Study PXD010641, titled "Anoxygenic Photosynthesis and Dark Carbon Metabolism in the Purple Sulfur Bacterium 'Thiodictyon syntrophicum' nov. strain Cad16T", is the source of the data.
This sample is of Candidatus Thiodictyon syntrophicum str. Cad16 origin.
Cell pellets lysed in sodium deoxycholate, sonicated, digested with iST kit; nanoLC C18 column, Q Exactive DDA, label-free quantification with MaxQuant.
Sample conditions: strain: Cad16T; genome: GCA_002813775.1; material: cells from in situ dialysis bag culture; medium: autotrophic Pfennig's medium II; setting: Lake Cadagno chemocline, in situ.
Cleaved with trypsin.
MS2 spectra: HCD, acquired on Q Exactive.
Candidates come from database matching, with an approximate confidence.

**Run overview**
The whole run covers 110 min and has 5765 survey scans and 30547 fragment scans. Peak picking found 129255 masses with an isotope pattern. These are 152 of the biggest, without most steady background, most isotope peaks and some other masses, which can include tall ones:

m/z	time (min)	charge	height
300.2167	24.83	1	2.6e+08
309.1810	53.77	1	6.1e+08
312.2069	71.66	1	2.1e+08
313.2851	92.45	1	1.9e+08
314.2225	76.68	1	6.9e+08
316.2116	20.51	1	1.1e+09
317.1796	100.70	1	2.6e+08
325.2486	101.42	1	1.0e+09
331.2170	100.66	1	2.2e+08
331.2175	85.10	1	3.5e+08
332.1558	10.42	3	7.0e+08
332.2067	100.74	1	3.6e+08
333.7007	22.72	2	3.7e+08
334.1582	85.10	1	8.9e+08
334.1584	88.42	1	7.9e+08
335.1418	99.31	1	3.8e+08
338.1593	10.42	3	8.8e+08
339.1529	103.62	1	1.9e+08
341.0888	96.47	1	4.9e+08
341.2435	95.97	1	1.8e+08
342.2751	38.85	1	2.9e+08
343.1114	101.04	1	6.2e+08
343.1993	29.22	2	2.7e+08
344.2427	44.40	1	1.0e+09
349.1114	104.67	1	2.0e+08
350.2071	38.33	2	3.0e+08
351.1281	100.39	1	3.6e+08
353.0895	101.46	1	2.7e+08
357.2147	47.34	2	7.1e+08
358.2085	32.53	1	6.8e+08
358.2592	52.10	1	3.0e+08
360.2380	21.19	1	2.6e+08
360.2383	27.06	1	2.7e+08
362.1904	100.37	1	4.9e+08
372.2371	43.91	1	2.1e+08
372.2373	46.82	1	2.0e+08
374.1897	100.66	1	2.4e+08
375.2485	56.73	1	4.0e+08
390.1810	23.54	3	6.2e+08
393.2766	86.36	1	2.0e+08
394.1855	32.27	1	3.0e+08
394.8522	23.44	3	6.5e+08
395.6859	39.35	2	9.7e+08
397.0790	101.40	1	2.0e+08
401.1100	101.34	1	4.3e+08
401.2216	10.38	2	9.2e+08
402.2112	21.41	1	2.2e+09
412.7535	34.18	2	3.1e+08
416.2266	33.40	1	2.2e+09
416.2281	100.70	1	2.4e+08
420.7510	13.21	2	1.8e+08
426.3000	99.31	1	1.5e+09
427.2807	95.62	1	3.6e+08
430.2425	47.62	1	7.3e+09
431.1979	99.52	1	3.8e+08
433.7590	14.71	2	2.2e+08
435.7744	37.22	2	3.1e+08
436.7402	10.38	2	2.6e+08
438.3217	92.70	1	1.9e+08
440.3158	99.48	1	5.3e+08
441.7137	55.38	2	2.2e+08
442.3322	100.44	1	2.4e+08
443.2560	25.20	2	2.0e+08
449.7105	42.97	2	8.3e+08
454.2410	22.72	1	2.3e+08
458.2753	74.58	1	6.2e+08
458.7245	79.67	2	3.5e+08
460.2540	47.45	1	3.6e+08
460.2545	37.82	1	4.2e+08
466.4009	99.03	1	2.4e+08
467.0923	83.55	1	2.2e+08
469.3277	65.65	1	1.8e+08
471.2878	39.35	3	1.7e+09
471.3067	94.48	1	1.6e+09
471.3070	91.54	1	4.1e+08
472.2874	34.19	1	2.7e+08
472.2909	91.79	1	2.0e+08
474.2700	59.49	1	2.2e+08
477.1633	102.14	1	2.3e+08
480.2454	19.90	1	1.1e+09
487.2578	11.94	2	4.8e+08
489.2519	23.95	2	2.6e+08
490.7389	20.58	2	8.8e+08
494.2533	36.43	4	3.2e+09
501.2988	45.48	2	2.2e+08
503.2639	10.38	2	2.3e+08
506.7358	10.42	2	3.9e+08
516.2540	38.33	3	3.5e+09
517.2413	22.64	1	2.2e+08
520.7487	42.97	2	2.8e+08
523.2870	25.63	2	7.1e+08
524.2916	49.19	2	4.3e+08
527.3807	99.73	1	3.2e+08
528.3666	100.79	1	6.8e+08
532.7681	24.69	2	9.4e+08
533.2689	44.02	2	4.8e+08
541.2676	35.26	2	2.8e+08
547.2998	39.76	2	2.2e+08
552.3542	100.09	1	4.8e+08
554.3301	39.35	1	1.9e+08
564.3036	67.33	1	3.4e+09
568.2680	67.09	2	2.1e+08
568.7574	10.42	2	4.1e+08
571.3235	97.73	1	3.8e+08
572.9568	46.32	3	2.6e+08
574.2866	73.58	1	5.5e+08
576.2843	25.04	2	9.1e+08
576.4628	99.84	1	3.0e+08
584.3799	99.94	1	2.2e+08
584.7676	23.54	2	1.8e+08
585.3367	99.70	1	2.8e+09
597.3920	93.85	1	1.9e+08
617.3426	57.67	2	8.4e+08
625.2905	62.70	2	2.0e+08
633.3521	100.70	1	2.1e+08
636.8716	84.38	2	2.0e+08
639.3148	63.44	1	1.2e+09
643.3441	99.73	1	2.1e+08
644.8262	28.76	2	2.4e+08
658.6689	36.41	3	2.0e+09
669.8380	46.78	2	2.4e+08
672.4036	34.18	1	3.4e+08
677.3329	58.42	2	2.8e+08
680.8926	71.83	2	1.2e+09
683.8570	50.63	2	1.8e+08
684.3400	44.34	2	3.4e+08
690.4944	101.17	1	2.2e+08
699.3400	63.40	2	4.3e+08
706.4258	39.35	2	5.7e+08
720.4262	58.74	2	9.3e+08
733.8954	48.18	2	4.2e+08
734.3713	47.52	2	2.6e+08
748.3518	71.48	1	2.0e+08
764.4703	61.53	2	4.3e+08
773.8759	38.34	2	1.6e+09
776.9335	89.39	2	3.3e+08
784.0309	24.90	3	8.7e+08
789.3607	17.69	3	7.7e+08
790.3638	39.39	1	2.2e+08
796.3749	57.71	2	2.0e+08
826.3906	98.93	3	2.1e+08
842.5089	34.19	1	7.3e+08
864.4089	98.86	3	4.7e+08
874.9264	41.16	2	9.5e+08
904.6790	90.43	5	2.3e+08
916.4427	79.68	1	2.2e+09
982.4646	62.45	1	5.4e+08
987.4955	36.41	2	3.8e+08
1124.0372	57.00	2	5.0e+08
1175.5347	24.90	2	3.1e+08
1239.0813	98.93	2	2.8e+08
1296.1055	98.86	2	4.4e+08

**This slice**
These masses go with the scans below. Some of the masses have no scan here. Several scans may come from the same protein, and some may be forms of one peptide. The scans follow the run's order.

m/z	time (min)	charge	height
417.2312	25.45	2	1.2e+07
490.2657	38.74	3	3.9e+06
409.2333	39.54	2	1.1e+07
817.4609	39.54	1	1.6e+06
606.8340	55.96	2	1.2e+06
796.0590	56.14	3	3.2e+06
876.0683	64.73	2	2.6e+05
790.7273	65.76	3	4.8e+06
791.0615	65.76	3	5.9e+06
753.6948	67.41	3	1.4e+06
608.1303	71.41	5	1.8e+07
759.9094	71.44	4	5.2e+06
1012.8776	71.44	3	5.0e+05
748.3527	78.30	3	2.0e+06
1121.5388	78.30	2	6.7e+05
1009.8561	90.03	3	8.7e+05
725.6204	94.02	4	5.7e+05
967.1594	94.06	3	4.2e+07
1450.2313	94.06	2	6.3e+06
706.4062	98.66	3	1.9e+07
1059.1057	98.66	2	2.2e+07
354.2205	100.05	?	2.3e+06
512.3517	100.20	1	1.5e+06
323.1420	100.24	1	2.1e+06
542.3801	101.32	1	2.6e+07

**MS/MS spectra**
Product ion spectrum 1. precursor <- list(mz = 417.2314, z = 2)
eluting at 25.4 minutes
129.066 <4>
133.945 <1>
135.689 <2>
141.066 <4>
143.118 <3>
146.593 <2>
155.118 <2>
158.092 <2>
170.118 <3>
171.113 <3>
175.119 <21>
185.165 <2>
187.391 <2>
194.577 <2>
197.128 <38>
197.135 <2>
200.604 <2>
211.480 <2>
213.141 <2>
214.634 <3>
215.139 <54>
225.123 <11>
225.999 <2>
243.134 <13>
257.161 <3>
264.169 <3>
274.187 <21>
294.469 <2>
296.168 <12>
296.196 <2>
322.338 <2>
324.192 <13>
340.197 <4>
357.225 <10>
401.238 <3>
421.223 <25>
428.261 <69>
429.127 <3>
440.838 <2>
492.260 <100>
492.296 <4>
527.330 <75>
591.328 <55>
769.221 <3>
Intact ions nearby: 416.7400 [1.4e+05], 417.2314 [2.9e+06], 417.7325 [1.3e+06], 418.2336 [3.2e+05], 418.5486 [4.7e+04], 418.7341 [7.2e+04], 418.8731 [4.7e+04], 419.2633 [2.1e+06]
Labelled peaks: 175.12 y1, 274.19 y2, 421.22 y3, 492.26 y4, 591.33 y5, 296.17 y5++, 243.13 b2, 158.09 y1-NH3, 257.16 y2-NH3, 357.23 y3-CH4SO, 428.26 y4-CH4SO, 527.33 y5-CH4SO, 264.17 y5-CH4SO++, 225.12 b2-H2O, 324.19 b3-H2O, 215.14 a2, 143.12 int(VA-CO), 171.11 int(VA)
What it could be:
  ELVAM(ox)VR (confidence 99%)
Source protein: Acetyl-coenzyme A synthetase (acsA, A0A2K8UFN0, Candidatus Thiodictyon)

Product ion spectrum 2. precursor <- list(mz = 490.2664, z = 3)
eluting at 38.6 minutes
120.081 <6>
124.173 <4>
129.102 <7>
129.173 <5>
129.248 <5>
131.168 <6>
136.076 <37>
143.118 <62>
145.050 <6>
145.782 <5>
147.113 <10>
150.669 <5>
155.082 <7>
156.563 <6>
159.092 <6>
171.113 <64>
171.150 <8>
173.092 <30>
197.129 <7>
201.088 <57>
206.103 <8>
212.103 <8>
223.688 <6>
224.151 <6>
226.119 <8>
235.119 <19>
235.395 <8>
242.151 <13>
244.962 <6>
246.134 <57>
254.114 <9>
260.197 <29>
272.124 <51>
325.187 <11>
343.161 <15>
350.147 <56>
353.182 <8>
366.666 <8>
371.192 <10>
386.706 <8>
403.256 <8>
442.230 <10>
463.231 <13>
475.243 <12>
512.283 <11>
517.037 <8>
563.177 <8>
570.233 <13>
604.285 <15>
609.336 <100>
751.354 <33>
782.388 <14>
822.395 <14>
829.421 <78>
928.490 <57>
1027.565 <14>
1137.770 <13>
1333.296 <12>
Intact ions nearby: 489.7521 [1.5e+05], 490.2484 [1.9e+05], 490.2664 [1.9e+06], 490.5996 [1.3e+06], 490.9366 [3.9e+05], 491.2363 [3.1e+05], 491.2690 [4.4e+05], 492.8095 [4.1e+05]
Labelled peaks: 147.11 y1, 260.20 y2, 512.28 y4, 609.34 y5, 386.71 y6++, 829.42 y7, 928.49 y8, 1027.57 y9, 171.11 b2, 371.19 b4, 442.23 b5, 129.10 y1-H2O, 353.18 b4-H2O, 143.12 a2, 173.09 int(AE-CO), 201.09 int(AE), 235.12 int(PH), 242.15 int(AAV), 254.11 int(AEA-H2O), 272.12 int(AEA), 343.16 int(AEAA), 350.15 int(PHD), 463.23 int(PHDI), 136.08 imm(Y)
What it could be:
  VAEAAVVGYPHDIK (confidence 99%)
Source protein: Acetyl-coenzyme A synthetase (acsA, A0A2K8UFN0, Candidatus Thiodictyon)

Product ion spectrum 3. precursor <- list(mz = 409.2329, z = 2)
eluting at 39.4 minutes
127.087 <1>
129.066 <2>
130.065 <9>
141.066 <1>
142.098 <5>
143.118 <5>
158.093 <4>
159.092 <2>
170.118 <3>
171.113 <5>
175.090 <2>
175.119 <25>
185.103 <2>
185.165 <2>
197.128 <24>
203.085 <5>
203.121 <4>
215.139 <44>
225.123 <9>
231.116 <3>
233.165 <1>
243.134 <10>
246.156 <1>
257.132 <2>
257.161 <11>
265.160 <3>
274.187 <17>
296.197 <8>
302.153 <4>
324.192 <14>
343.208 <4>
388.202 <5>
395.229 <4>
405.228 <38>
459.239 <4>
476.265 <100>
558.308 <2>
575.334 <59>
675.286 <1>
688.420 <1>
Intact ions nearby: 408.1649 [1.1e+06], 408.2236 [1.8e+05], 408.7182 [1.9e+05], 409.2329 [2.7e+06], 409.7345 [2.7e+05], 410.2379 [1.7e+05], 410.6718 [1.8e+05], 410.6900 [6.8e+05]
Relative to scan 1, this peptide measures about 16.00 Da lighter. The peaks in common include that scan's b2, y1 and y2. Moved by the same mass: that scan's y3 to 405.23, y4 to 476.27, y5 to 575.33.
Labelled peaks: 175.12 y1, 274.19 y2, 405.23 y3, 476.27 y4, 575.33 y5, 688.42 y6, 243.13 b2, 158.09 y1-NH3, 257.16 y2-NH3, 388.20 y3-NH3, 459.24 y4-NH3, 558.31 y5-NH3, 225.12 b2-H2O, 324.19 b3-H2O, 395.23 b4-H2O, 215.14 a2, 143.12 int(VA-CO), 171.11 int(VA), 175.09 int(AM-CO), 203.09 int(AM), 203.12 int(MV-CO), 231.12 int(MV), 302.15 int(VAM)
What it could be:
  ELVAMVR (confidence 99%)
Source protein: Acetyl-coenzyme A synthetase (acsA, A0A2K8UFN0, Candidatus Thiodictyon)

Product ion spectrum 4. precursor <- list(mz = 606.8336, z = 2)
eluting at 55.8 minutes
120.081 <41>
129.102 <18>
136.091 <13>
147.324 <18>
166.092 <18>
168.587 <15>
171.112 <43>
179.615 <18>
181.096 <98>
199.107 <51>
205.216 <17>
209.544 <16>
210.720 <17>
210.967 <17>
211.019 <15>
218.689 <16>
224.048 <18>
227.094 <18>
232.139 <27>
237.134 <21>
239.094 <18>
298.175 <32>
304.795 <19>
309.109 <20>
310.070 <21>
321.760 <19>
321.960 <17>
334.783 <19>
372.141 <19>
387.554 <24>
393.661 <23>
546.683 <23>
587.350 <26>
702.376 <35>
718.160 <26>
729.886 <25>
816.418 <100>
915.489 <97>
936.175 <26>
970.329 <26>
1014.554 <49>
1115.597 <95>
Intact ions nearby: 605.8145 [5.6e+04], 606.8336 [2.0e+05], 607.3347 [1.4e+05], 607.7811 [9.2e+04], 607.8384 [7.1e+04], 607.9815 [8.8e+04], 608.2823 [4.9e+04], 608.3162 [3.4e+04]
Labelled peaks: 232.14 y2, 587.35 y5, 702.38 y6, 816.42 y7, 915.49 y8, 1014.55 y9, 1115.60 y10, 199.11 b2, 298.18 b3, 181.10 b2-H2O, 171.11 a2
What it could be:
  PTVVNDLIEGR (confidence 99%)
Source protein: Acetyl-coenzyme A synthetase (acsA, A0A2K8UFN0, Candidatus Thiodictyon)

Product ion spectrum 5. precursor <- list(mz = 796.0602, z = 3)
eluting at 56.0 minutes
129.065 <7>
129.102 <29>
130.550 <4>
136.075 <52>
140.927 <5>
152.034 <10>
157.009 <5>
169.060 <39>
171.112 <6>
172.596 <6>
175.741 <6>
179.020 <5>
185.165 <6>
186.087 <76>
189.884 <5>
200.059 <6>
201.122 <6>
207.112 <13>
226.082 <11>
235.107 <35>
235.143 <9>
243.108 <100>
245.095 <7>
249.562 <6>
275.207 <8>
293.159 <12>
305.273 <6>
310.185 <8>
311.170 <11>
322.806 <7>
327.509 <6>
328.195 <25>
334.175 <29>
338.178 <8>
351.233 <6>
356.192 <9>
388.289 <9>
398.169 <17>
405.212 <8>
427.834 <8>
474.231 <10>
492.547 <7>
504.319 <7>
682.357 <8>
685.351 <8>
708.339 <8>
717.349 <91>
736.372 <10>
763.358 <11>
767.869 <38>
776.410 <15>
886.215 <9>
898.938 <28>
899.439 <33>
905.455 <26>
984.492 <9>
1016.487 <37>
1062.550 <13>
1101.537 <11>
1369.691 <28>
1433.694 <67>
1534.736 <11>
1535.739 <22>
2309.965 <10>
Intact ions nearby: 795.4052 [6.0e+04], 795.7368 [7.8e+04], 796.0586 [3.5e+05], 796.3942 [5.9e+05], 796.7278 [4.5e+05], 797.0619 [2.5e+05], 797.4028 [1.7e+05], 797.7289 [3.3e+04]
Labelled peaks: 275.21 y2, 388.29 y3, 776.41 y7, 905.46 y8, 1433.69 y13, 717.35 y13++, 1534.74 y14, 767.87 y14++, 898.94 y16++, 186.09 b2, 243.11 b3, 356.19 b4, 129.10 y1-H2O, 1369.69 y13-CH4SO, 685.35 y13-CH4SO++, 708.34 y13-H2O++, 169.06 b2-NH3, 226.08 b3-NH3, 338.18 b4-H2O, 328.20 a4, 171.11 int(GI), 201.12 int(VT), 207.11 int(YA-CO), 235.11 int(YA), 245.10 int(PM(ox)), 334.18 int(GIY), 398.17 int(YAY), 405.21 int(GIYA), 136.08 imm(Y), 899.44 y16++ 13C
What it could be:
  GQGIYAYVTPM(ox)QGVEGTDDLKK (confidence 90%)
Source protein: Acetyl-coenzyme A synthetase (acsA, A0A2K8UFN0, Candidatus Thiodictyon)

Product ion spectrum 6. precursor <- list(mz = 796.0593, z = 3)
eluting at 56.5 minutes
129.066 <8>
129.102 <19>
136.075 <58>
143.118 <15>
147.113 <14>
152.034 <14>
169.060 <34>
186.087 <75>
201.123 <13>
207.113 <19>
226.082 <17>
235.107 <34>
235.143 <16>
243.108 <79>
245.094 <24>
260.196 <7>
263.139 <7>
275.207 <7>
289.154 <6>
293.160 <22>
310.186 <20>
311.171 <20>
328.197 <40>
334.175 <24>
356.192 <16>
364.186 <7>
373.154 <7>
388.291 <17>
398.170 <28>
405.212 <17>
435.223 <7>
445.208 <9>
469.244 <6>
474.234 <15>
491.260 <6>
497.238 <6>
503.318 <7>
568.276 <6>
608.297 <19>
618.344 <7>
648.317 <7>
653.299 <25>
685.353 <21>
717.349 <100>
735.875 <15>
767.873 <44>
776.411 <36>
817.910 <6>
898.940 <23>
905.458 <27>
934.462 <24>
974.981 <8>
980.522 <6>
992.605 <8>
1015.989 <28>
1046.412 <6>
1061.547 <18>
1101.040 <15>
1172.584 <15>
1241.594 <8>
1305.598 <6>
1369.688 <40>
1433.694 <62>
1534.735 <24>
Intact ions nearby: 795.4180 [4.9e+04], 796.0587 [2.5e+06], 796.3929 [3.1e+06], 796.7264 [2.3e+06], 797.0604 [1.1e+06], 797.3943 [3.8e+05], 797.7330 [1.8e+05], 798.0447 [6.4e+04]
The same precursor as scan 5. The peaks in common include that scan's y3, y7, y8, y13, y13++, y14, y14++ and y16++.
Labelled peaks: 147.11 y1, 275.21 y2, 388.29 y3, 503.32 y4, 618.34 y5, 776.41 y7, 905.46 y8, 1061.55 y10, 1433.69 y13, 717.35 y13++, 1534.74 y14, 767.87 y14++, 898.94 y16++, 934.46 y17++, 1015.99 y18++, 1101.04 y20++, 186.09 b2, 243.11 b3, 356.19 b4, 129.10 y1-H2O, 1172.58 y11-NH3, 1369.69 y13-CH4SO, 685.35 y13-CH4SO++, 735.88 y14-CH4SO++, 169.06 b2-NH3, 226.08 b3-NH3, 328.20 a4, 201.12 int(VT), 207.11 int(YA-CO), 235.11 int(YA), 235.14 int(YV-CO), 245.09 int(PM(ox)), 263.14 int(YV), 334.18 int(GIY), 364.19 int(YVT), 373.15 int(PM(ox)Q), 398.17 int(YAY), 405.21 int(GIYA), 435.22 int(AYVT), 445.21 int(VTPM(ox)), 497.24 int(YAYV), 136.08 imm(Y)
What it could be:
  GQGIYAYVTPM(ox)QGVEGTDDLKK (confidence 99%)
Source protein: Acetyl-coenzyme A synthetase (acsA, A0A2K8UFN0, Candidatus Thiodictyon)

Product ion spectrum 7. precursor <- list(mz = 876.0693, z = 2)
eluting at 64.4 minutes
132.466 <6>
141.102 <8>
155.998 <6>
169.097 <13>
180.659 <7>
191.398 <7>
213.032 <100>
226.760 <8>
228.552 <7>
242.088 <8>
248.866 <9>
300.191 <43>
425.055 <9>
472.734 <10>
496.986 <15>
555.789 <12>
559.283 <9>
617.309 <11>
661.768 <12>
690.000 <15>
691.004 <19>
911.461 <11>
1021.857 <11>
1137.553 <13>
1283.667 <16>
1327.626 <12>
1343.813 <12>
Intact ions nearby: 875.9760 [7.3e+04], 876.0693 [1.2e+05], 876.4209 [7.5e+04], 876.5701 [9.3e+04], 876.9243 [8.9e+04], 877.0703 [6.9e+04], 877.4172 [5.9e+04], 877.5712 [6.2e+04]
Labelled peaks: nothing assigned
What it could be: unassigned

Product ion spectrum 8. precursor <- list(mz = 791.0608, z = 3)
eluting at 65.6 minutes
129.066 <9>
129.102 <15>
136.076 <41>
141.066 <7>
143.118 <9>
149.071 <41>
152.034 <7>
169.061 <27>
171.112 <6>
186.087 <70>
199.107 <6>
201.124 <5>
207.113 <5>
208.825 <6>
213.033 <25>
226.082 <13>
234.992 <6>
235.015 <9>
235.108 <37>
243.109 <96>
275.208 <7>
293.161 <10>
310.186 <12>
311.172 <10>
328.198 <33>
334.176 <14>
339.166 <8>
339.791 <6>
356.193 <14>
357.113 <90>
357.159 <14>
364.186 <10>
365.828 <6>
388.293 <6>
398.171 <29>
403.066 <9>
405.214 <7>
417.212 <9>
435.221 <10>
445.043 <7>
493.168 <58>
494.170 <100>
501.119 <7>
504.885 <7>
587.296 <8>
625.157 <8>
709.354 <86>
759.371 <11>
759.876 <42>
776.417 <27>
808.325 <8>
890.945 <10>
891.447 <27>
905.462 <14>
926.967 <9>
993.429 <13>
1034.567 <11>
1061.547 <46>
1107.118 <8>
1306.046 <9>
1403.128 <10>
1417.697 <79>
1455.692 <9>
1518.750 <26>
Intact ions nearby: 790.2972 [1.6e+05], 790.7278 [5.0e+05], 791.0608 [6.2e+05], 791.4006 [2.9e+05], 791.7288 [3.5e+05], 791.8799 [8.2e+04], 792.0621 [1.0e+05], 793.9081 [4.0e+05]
Labelled peaks: 275.21 y2, 388.29 y3, 776.42 y7, 905.46 y8, 1061.55 y10, 1417.70 y13, 709.35 y13++, 1518.75 y14, 759.88 y14++, 890.95 y16++, 186.09 b2, 243.11 b3, 356.19 b4, 129.10 y1-H2O, 169.06 b2-NH3, 226.08 b3-NH3, 339.17 b4-NH3, 328.20 a4, 143.12 int(GI-CO), 171.11 int(GI), 199.11 int(TP), 201.12 int(VT), 207.11 int(YA-CO), 235.11 int(YA), 334.18 int(GIY), 357.16 int(PMQ), 364.19 int(YVT), 398.17 int(YAY), 405.21 int(GIYA), 435.22 int(AYVT), 136.08 imm(Y), 891.45 y16++ 13C
What it could be:
  GQGIYAYVTPMQGVEGTDDLKK isolated at M+1 (confidence 99%)
Source protein: Acetyl-coenzyme A synthetase (acsA, A0A2K8UFN0, Candidatus Thiodictyon)

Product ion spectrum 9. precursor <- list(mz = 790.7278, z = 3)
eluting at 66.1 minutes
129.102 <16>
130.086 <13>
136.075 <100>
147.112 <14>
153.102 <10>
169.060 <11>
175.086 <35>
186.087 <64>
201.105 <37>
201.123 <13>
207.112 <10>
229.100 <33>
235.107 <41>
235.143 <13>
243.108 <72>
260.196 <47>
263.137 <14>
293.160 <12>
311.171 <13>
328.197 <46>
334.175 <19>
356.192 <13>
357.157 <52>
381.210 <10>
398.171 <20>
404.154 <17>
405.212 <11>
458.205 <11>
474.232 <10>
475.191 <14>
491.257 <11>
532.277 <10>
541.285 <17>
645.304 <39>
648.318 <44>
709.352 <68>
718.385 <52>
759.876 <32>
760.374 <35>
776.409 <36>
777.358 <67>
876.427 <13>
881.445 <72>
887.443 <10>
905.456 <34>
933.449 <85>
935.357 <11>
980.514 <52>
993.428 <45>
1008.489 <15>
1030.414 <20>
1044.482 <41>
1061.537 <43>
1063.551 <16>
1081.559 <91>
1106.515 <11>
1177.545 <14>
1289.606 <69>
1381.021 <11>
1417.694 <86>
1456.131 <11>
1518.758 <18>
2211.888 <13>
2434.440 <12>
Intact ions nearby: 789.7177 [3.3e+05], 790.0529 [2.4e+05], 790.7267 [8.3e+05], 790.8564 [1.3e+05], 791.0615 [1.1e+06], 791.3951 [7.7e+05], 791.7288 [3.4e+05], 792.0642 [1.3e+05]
Against scan 6, this peptide measures about 15.99 Da lighter. The peaks in common include that scan's b2, b3, b4, y1, y7, y8 and y10. Moved by the same mass, divided by the ion's charge: that scan's y13 to 1417.69, y13++ to 709.35, y14 to 1518.76, y14++ to 759.88.
Labelled peaks: 147.11 y1, 776.41 y7, 905.46 y8, 1061.54 y10, 1417.69 y13, 709.35 y13++, 1518.76 y14, 759.88 y14++, 186.09 b2, 243.11 b3, 356.19 b4, 129.10 y1-H2O, 130.09 y1-NH3, 887.44 y8-H2O, 169.06 b2-NH3, 328.20 a4, 334.18 int(GIY), 357.16 int(PMQ), 398.17 int(YAY), 405.21 int(GIYA), 458.21 int(TPMQ), 136.08 imm(Y), 760.37 y14++ 13C
What it could be:
  GQGIYAYVTPMQGVEGTDDLKK (confidence 90%)
Source protein: Acetyl-coenzyme A synthetase (acsA, A0A2K8UFN0, Candidatus Thiodictyon)

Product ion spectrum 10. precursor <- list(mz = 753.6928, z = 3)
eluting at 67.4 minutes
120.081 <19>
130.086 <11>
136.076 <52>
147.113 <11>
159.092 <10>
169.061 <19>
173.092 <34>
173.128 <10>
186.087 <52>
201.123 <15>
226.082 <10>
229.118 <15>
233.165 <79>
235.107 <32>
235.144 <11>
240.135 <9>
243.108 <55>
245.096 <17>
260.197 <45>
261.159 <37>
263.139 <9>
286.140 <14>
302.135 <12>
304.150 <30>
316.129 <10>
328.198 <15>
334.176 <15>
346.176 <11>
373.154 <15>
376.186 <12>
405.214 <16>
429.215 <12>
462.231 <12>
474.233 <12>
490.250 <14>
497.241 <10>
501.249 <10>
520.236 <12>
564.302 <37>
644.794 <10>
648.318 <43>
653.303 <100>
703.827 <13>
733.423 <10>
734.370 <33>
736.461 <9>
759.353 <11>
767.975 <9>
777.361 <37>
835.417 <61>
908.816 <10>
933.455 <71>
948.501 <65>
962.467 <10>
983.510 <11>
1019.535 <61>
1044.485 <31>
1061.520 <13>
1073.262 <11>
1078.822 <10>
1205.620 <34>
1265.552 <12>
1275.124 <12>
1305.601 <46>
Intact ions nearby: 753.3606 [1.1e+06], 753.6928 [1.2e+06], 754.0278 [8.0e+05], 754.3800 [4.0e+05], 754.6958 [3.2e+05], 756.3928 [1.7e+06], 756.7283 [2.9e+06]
Labelled peaks: 147.11 y1, 260.20 y2, 490.25 y4, 648.32 y6, 777.36 y7, 933.46 y9, 1061.52 y10, 1305.60 y12, 653.30 y12++, 703.83 y13++, 186.09 b2, 243.11 b3, 130.09 y1-NH3, 759.35 y7-H2O, 1044.49 y10-NH3, 644.79 y12-NH3++, 169.06 b2-NH3, 226.08 b3-NH3, 501.25 b5-H2O, 173.13 int(VT-CO), 201.12 int(VT), 229.12 int(VE), 235.11 int(YA), 235.14 int(YV-CO), 245.10 int(PM(ox)), 263.14 int(YV), 286.14 int(GVE), 334.18 int(GIY), 373.15 int(PM(ox)Q), 405.21 int(GIYA), 497.24 int(YAYV), 136.08 imm(Y)
What it could be:
  GQGIYAYVTPM(ox)QGVEGTDDLK isolated at M+1 (confidence 99%)
Source protein: Acetyl-coenzyme A synthetase (acsA, A0A2K8UFN0, Candidatus Thiodictyon)

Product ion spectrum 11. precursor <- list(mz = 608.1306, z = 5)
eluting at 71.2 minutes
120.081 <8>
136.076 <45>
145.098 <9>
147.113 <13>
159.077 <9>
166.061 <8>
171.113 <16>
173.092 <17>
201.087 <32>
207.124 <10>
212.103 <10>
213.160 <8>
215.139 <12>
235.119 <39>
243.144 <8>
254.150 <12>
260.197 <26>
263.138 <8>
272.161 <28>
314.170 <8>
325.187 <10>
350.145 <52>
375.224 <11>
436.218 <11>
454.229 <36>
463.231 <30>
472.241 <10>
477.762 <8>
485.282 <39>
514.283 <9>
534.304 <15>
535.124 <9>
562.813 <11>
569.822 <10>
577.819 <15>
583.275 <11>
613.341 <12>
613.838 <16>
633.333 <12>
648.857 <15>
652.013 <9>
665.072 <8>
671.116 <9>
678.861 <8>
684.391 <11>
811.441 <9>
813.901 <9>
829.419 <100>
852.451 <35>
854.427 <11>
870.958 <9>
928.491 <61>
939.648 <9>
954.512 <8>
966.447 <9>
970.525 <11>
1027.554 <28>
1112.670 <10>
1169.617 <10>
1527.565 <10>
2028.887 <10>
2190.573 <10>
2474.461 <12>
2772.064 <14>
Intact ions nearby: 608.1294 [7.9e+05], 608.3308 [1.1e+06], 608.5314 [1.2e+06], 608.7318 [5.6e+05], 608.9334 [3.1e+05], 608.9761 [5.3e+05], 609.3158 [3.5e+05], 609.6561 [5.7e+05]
Against scan 2, this peptide measures about 1567.84 Da heavier. Recurring here: that scan's y1, y2, y7, y8 and y9.
Labelled peaks: 147.11 y1, 260.20 y2, 375.22 y3, 829.42 y7, 928.49 y8, 1027.55 y9, 514.28 y9++, 171.11 b2, 272.16 b3, 472.24 b5, 254.15 b3-H2O, 325.19 b4-H2O, 454.23 b5-H2O, 854.43 b9-H2O, 314.17 int(AEI), 350.15 int(PHD), 463.23 int(PHDI), 136.08 imm(Y)
What it could be:
  LGTAEIESALVLHPHVAEAAVVGYPHDIK (confidence 90%)
Source protein: Acetyl-coenzyme A synthetase (acsA, A0A2K8UFN0, Candidatus Thiodictyon)

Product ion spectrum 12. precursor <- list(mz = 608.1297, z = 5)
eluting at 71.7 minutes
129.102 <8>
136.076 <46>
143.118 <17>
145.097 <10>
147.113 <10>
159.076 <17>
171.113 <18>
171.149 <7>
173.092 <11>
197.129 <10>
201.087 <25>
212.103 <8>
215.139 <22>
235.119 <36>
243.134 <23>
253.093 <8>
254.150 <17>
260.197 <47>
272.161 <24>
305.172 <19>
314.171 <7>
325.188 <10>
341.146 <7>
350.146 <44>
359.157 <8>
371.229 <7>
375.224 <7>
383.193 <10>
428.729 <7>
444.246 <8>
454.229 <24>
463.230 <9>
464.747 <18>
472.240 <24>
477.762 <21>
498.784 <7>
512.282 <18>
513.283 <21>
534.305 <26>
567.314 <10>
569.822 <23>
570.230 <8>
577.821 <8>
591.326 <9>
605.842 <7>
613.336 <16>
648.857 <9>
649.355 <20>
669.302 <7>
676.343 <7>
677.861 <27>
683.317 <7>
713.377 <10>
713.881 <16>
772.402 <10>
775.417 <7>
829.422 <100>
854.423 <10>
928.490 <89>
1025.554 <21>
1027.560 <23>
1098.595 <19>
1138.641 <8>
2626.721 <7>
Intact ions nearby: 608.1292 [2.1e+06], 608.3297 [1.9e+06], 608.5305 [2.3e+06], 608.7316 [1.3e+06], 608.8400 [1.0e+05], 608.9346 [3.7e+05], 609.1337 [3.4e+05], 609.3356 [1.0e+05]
Same precursor as scan 11. Recurring here: that scan's b3, b5, y1, y2, y3, y7, y8 and y9.
Labelled peaks: 147.11 y1, 260.20 y2, 375.22 y3, 512.28 y4, 305.17 y5++, 772.40 y6, 829.42 y7, 928.49 y8, 464.75 y8++, 1027.56 y9, 1098.60 y10, 171.11 b2, 272.16 b3, 472.24 b5, 129.10 y1-H2O, 591.33 y5-H2O, 254.15 b3-H2O, 325.19 b4-H2O, 454.23 b5-H2O, 567.31 b6-H2O, 854.42 b9-H2O, 143.12 a2, 444.25 a5, 145.10 int(TA-CO), 159.08 int(GT), 173.09 int(TA), 201.09 int(AE), 215.14 int(EI-CO), 235.12 int(HP), 243.13 int(EI), 253.09 int(HD), 314.17 int(AEI), 350.15 int(PHD), 359.16 int(GTAE), 371.23 int(SALV), 463.23 int(PHDI), 136.08 imm(Y)
What it could be:
  LGTAEIESALVLHPHVAEAAVVGYPHDIK (confidence 90%)
Source protein: Acetyl-coenzyme A synthetase (acsA, A0A2K8UFN0, Candidatus Thiodictyon)

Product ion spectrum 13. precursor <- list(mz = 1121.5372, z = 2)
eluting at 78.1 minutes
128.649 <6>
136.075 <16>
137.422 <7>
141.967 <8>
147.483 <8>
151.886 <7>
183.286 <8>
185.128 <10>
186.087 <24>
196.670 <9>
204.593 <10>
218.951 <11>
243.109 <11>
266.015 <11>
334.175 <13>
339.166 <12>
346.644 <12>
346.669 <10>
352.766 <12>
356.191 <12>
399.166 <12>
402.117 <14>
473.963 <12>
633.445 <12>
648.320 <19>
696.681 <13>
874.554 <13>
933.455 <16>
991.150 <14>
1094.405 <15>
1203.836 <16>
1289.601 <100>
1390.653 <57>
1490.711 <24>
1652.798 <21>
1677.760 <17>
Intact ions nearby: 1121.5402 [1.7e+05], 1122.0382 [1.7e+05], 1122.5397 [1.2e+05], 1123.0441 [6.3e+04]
Relative to scan 9, this peptide measures about 128.10 Da lighter. Shared peaks include that scan's b2, b3 and b4. Moved by the same mass: that scan's y7 to 648.32 (y6 here), y10 to 933.46 (y9 here), y13 to 1289.60 (y12 here), y14 to 1390.65 (y13 here).
Labelled peaks: 648.32 y6, 933.46 y9, 1289.60 y12, 1390.65 y13, 1652.80 y15, 186.09 b2, 243.11 b3, 356.19 b4, 339.17 b4-NH3, 334.18 int(GIY), 136.08 imm(Y)
What it could be:
  GQGIYAYVTPMQGVEGTDDLK (confidence 90%)
Source protein: Acetyl-coenzyme A synthetase (acsA, A0A2K8UFN0, Candidatus Thiodictyon)

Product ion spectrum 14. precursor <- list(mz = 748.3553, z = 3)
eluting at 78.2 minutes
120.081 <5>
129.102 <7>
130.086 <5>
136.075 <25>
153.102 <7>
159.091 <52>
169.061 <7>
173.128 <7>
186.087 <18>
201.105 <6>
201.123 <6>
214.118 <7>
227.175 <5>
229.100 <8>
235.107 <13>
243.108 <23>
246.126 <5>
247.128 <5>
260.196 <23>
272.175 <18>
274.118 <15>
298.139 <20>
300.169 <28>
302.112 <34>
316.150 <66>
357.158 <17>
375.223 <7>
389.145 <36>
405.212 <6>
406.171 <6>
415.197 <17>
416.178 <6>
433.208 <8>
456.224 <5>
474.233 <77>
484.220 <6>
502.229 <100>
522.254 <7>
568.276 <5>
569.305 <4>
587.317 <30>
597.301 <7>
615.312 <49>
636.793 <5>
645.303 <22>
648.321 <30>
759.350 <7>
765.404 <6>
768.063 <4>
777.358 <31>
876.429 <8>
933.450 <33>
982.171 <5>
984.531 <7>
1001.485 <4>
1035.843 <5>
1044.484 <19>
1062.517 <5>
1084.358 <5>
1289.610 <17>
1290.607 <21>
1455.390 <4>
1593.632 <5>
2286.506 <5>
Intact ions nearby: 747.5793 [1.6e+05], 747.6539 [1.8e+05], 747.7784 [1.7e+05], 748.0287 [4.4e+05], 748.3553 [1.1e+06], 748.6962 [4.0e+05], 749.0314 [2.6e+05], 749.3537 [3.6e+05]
Labelled peaks: 260.20 y2, 375.22 y3, 648.32 y6, 777.36 y7, 876.43 y8, 933.45 y9, 1289.61 y12, 645.30 y12++, 186.09 b2, 243.11 b3, 129.10 y1-H2O, 130.09 y1-NH3, 316.15 y6-NH3++, 759.35 y7-H2O, 1044.48 y10-NH3, 522.25 y10-H2O++, 636.79 y12-NH3++, 169.06 b2-NH3, 502.23 b5-NH3, 173.13 int(VT-CO), 201.11 int(PM-CO), 201.12 int(VT), 229.10 int(PM), 235.11 int(YA), 357.16 int(PMQ), 405.21 int(GIYA), 136.08 imm(Y), 1290.61 y12 13C
What it could be:
  GQGIYAYVTPMQGVEGTDDLK isolated at M+1 (confidence 85%)
  another sequence or form (confidence 15%)
Source protein: Acetyl-coenzyme A synthetase (acsA, A0A2K8UFN0, Candidatus Thiodictyon)

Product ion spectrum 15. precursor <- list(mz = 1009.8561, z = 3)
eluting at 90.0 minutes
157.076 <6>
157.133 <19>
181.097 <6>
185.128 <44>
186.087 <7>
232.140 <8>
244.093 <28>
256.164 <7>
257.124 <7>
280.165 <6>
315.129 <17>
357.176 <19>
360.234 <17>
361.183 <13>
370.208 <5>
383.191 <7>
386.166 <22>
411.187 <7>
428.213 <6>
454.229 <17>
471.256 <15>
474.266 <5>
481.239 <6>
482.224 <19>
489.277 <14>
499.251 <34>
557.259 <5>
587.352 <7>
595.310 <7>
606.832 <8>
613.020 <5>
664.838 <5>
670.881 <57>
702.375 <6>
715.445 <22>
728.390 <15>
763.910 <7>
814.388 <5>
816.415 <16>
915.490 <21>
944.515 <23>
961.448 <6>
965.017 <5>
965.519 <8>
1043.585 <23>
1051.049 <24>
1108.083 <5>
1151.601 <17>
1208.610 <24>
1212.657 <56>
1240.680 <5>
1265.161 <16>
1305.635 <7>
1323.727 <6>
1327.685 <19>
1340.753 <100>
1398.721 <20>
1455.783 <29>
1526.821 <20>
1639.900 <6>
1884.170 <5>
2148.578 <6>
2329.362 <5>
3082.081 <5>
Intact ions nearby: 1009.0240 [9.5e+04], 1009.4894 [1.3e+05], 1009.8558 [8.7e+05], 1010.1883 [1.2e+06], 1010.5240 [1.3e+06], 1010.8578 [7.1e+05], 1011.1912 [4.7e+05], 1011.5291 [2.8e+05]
Labelled peaks: nothing assigned
What it could be: unassigned

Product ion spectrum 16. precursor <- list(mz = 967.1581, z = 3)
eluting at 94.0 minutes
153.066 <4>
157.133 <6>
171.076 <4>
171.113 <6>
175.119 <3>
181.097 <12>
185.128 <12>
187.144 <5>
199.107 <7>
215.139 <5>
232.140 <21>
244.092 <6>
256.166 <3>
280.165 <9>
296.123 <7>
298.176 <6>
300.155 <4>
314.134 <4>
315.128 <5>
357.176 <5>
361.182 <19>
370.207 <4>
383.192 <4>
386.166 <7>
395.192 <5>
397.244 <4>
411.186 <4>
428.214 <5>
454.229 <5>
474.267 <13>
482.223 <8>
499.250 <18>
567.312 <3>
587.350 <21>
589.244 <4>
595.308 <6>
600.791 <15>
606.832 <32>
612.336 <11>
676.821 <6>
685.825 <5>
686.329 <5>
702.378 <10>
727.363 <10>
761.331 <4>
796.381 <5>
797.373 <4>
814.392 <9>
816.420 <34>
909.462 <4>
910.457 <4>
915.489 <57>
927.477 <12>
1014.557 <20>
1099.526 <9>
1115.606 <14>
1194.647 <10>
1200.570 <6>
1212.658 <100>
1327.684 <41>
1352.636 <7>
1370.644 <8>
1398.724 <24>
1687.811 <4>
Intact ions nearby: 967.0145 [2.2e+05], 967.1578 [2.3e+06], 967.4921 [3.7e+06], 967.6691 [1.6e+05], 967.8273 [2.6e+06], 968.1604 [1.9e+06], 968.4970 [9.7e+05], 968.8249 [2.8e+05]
Against scan 4, the neutral mass is about 1686.80 Da heavier. The peaks in common include scan 4's y2, y5, y6, y7, y8, y9 and y10.
Labelled peaks: 175.12 y1, 232.14 y2, 361.18 y3, 181.10 y3++, 474.27 y4, 587.35 y5, 702.38 y6, 816.42 y7, 915.49 y8, 1014.56 y9, 1115.61 y10, 1212.66 y11, 606.83 y11++, 1327.68 y12, 1398.72 y13, 185.13 b2, 256.17 b3, 370.21 b4, 499.25 b5, 612.34 b6, 727.36 b7, 814.39 b8, 927.48 b9, 1099.53 b11, 1200.57 b12, 1687.81 b17, 1194.65 y11-H2O, 482.22 b5-NH3, 595.31 b6-NH3, 796.38 b8-H2O, 797.37 b8-NH3, 909.46 b9-H2O, 910.46 b9-NH3, 1370.64 b14-H2O, 157.13 a2, 171.11 int(LG), 187.14 int(TL-CO), 199.11 int(PT), 215.14 int(TL), 244.09 int(NE), 280.17 int(PTV-H2O), 296.12 int(DPT-H2O), 298.18 int(PTV), 300.16 int(LAD), 314.13 int(DPT), 315.13 int(ANE), 357.18 int(NEI), 386.17 int(AANE), 397.24 int(PTVV), 428.21 int(ANEI)
What it could be:
  IAANEIDSLGDTSTLADPTVVNDLIEGR (confidence 99%)
Source protein: Acetyl-coenzyme A synthetase (acsA, A0A2K8UFN0, Candidatus Thiodictyon)

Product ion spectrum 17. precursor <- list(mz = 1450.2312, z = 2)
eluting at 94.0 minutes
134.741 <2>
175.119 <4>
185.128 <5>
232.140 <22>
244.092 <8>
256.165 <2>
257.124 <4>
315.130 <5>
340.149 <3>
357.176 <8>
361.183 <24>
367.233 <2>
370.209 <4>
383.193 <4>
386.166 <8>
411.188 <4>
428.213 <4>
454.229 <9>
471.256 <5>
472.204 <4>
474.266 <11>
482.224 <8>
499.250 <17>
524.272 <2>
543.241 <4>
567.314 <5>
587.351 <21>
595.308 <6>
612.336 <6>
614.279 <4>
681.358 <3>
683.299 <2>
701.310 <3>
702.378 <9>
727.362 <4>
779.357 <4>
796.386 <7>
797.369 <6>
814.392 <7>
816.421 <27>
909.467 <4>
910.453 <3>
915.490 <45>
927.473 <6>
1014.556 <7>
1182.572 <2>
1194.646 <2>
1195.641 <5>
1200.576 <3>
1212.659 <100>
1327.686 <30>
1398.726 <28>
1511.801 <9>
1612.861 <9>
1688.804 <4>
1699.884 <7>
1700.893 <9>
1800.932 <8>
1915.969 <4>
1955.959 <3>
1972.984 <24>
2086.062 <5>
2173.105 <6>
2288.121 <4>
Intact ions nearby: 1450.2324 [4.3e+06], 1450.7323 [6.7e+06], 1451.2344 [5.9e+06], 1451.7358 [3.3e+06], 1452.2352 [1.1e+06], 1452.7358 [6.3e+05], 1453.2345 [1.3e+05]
Same neutral mass as scan 16, in a different charge state and at about the same time. The peaks in common include that scan's y5, y6, y7, y8, y9, y11, y12 and y13.
Labelled peaks: 175.12 y1, 232.14 y2, 361.18 y3, 474.27 y4, 587.35 y5, 702.38 y6, 816.42 y7, 915.49 y8, 1014.56 y9, 1212.66 y11, 1327.69 y12, 1398.73 y13, 1511.80 y14, 1612.86 y15, 1699.88 y16, 1800.93 y17, 1915.97 y18, 1972.98 y19, 2086.06 y20, 2173.11 y21, 2288.12 y22, 185.13 b2, 256.17 b3, 370.21 b4, 499.25 b5, 612.34 b6, 727.36 b7, 814.39 b8, 927.47 b9, 1200.58 b12, 1194.65 y11-H2O, 1195.64 y11-NH3, 1955.96 y19-NH3, 482.22 b5-NH3, 595.31 b6-NH3, 796.39 b8-H2O, 797.37 b8-NH3, 909.47 b9-H2O, 910.45 b9-NH3, 1182.57 b12-H2O, 471.26 a5, 244.09 int(NE), 257.12 int(AAN), 315.13 int(ANE), 357.18 int(NEI), 386.17 int(AANE), 428.21 int(ANEI), 472.20 int(NEID), 1700.89 y16 13C
What it could be:
  IAANEIDSLGDTSTLADPTVVNDLIEGR (confidence 99%)
Source protein: Acetyl-coenzyme A synthetase (acsA, A0A2K8UFN0, Candidatus Thiodictyon)

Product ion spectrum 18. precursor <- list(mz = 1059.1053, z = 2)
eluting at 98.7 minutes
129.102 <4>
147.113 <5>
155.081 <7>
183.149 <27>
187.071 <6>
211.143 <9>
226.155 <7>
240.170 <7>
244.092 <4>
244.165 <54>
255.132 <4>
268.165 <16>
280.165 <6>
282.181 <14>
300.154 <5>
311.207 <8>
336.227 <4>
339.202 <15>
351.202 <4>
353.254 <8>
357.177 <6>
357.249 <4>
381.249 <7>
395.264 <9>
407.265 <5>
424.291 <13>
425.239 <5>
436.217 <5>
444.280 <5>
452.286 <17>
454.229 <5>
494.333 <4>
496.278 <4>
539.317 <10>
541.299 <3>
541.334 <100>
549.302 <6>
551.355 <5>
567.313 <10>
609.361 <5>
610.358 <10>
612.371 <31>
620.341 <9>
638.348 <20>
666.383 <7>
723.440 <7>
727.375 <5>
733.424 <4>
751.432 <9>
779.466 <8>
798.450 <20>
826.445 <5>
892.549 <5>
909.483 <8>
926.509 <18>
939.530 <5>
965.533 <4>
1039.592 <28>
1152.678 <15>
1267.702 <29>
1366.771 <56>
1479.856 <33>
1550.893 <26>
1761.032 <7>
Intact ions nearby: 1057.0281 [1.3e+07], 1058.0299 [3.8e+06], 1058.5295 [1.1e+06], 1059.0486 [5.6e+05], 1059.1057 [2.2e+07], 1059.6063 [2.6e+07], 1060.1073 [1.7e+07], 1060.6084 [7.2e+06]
Labelled peaks: 147.11 y1, 244.17 y2, 357.25 y3, 444.28 y4, 541.33 y5, 612.37 y6, 798.45 y7, 926.51 y8, 1039.59 y9, 1152.68 y10, 1267.70 y11, 1366.77 y12, 1479.86 y13, 1550.89 y14, 1761.03 y16, 187.07 b2, 300.15 b3, 357.18 b4, 454.23 b5, 567.31 b6, 638.35 b7, 751.43 b8, 965.53 b10, 129.10 y1-H2O, 226.16 y2-H2O, 909.48 y8-NH3, 436.22 b5-H2O, 549.30 b6-H2O, 620.34 b7-H2O, 733.42 b8-H2O, 539.32 a6, 610.36 a7, 723.44 a8, 155.08 int(GP), 183.15 int(PI-CO), 211.14 int(PI), 268.17 int(IGP), 282.18 int(PIA), 339.20 int(GPIA), 381.25 int(IGPI), 395.26 int(PIAI), 494.33 int(PIAIV), 609.36 int(PIAIVD)
What it could be:
  GEIGPIAIVDIIQWAPSLPK (confidence 99%)
Source protein: Acetyl-coenzyme A synthetase (acsA, A0A2K8UFN0, Candidatus Thiodictyon)

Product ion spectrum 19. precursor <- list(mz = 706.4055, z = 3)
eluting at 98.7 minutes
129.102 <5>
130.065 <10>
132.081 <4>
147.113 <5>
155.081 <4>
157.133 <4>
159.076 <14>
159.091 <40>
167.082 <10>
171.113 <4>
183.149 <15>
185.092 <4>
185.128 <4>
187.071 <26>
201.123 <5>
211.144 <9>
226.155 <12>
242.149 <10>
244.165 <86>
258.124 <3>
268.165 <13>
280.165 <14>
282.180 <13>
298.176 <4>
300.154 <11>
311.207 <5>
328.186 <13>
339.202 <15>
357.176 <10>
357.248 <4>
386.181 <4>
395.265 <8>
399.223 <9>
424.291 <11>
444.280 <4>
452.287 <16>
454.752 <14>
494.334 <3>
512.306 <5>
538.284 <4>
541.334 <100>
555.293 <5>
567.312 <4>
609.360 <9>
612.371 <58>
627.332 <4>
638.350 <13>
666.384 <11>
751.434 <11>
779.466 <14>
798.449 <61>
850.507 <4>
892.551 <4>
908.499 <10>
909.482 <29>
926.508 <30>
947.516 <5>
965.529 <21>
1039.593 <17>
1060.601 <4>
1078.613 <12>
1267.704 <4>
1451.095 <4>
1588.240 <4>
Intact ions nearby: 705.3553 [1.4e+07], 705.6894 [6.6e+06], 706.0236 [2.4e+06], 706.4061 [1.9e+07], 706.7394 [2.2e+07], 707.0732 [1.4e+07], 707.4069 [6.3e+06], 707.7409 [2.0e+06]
Same neutral mass as scan 18, at another charge and at about the same time. Recurring here: that scan's y3, y4, y5, y6, y7, y8, y9 and y11.
Labelled peaks: 147.11 y1, 244.17 y2, 357.25 y3, 444.28 y4, 541.33 y5, 612.37 y6, 798.45 y7, 926.51 y8, 1039.59 y9, 1267.70 y11, 187.07 b2, 300.15 b3, 357.18 b4, 567.31 b6, 638.35 b7, 751.43 b8, 850.51 b9, 965.53 b10, 1078.61 b11, 129.10 y1-H2O, 226.16 y2-H2O, 298.18 y6-NH3++, 908.50 y8-H2O, 909.48 y8-NH3, 454.75 y8-H2O++, 947.52 b10-H2O, 1060.60 b11-H2O, 159.08 a2, 155.08 int(GP), 157.13 int(IA-CO), 167.08 int(PS-H2O), 171.11 int(IG), 183.15 int(PI-CO), 185.09 int(PS), 185.13 int(IA), 201.12 int(SL), 211.14 int(PI), 242.15 int(IQ), 258.12 int(WA), 268.17 int(IGP), 282.18 int(PIA), 328.19 int(IVD), 339.20 int(GPIA), 386.18 int(QWA), 395.27 int(PIAI), 399.22 int(AIVD), 494.33 int(PIAIV), 609.36 int(PIAIVD), 159.09 imm(W)
What it could be:
  GEIGPIAIVDIIQWAPSLPK (confidence 99%)
Source protein: Acetyl-coenzyme A synthetase (acsA, A0A2K8UFN0, Candidatus Thiodictyon)

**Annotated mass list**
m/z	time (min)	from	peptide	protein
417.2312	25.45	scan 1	ELVAM(ox)VR	acsA
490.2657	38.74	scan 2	VAEAAVVGYPHDIK	acsA
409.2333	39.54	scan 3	ELVAMVR	acsA
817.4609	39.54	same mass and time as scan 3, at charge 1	ELVAMVR	acsA
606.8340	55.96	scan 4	PTVVNDLIEGR	acsA
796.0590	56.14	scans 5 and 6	GQGIYAYVTPM(ox)QGVEGTDDLKK	acsA
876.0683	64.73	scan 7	unknown	-
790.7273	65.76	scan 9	GQGIYAYVTPMQGVEGTDDLKK	acsA
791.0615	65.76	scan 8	GQGIYAYVTPMQGVEGTDDLKK isolated at M+1	acsA
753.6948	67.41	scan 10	GQGIYAYVTPM(ox)QGVEGTDDLK isolated at M+1	acsA
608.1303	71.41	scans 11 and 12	LGTAEIESALVLHPHVAEAAVVGYPHDIK	acsA
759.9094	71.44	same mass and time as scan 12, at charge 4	LGTAEIESALVLHPHVAEAAVVGYPHDIK	acsA
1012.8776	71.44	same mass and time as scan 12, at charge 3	LGTAEIESALVLHPHVAEAAVVGYPHDIK	acsA
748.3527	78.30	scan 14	GQGIYAYVTPMQGVEGTDDLK isolated at M+1	acsA
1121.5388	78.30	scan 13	GQGIYAYVTPMQGVEGTDDLK	acsA
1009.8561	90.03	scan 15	unknown	-
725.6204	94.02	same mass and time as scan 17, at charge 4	IAANEIDSLGDTSTLADPTVVNDLIEGR	acsA
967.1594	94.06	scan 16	IAANEIDSLGDTSTLADPTVVNDLIEGR	acsA
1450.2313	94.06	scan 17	IAANEIDSLGDTSTLADPTVVNDLIEGR	acsA
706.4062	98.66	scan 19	GEIGPIAIVDIIQWAPSLPK	acsA
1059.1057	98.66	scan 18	GEIGPIAIVDIIQWAPSLPK	acsA
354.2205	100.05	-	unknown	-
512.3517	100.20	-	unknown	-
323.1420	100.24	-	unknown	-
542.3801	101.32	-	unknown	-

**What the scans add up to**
- Scans 1, 2, 3, 4, 5, 6, 8, 9, 10, 11, 12, 13, 14, 16, 17, 18 and 19: 8 peptides of Acetyl-coenzyme A synthetase (acsA, A0A2K8UFN0, Candidatus Thiodictyon). These scans cover residues 527-604 and 618-645 of its 648 residues.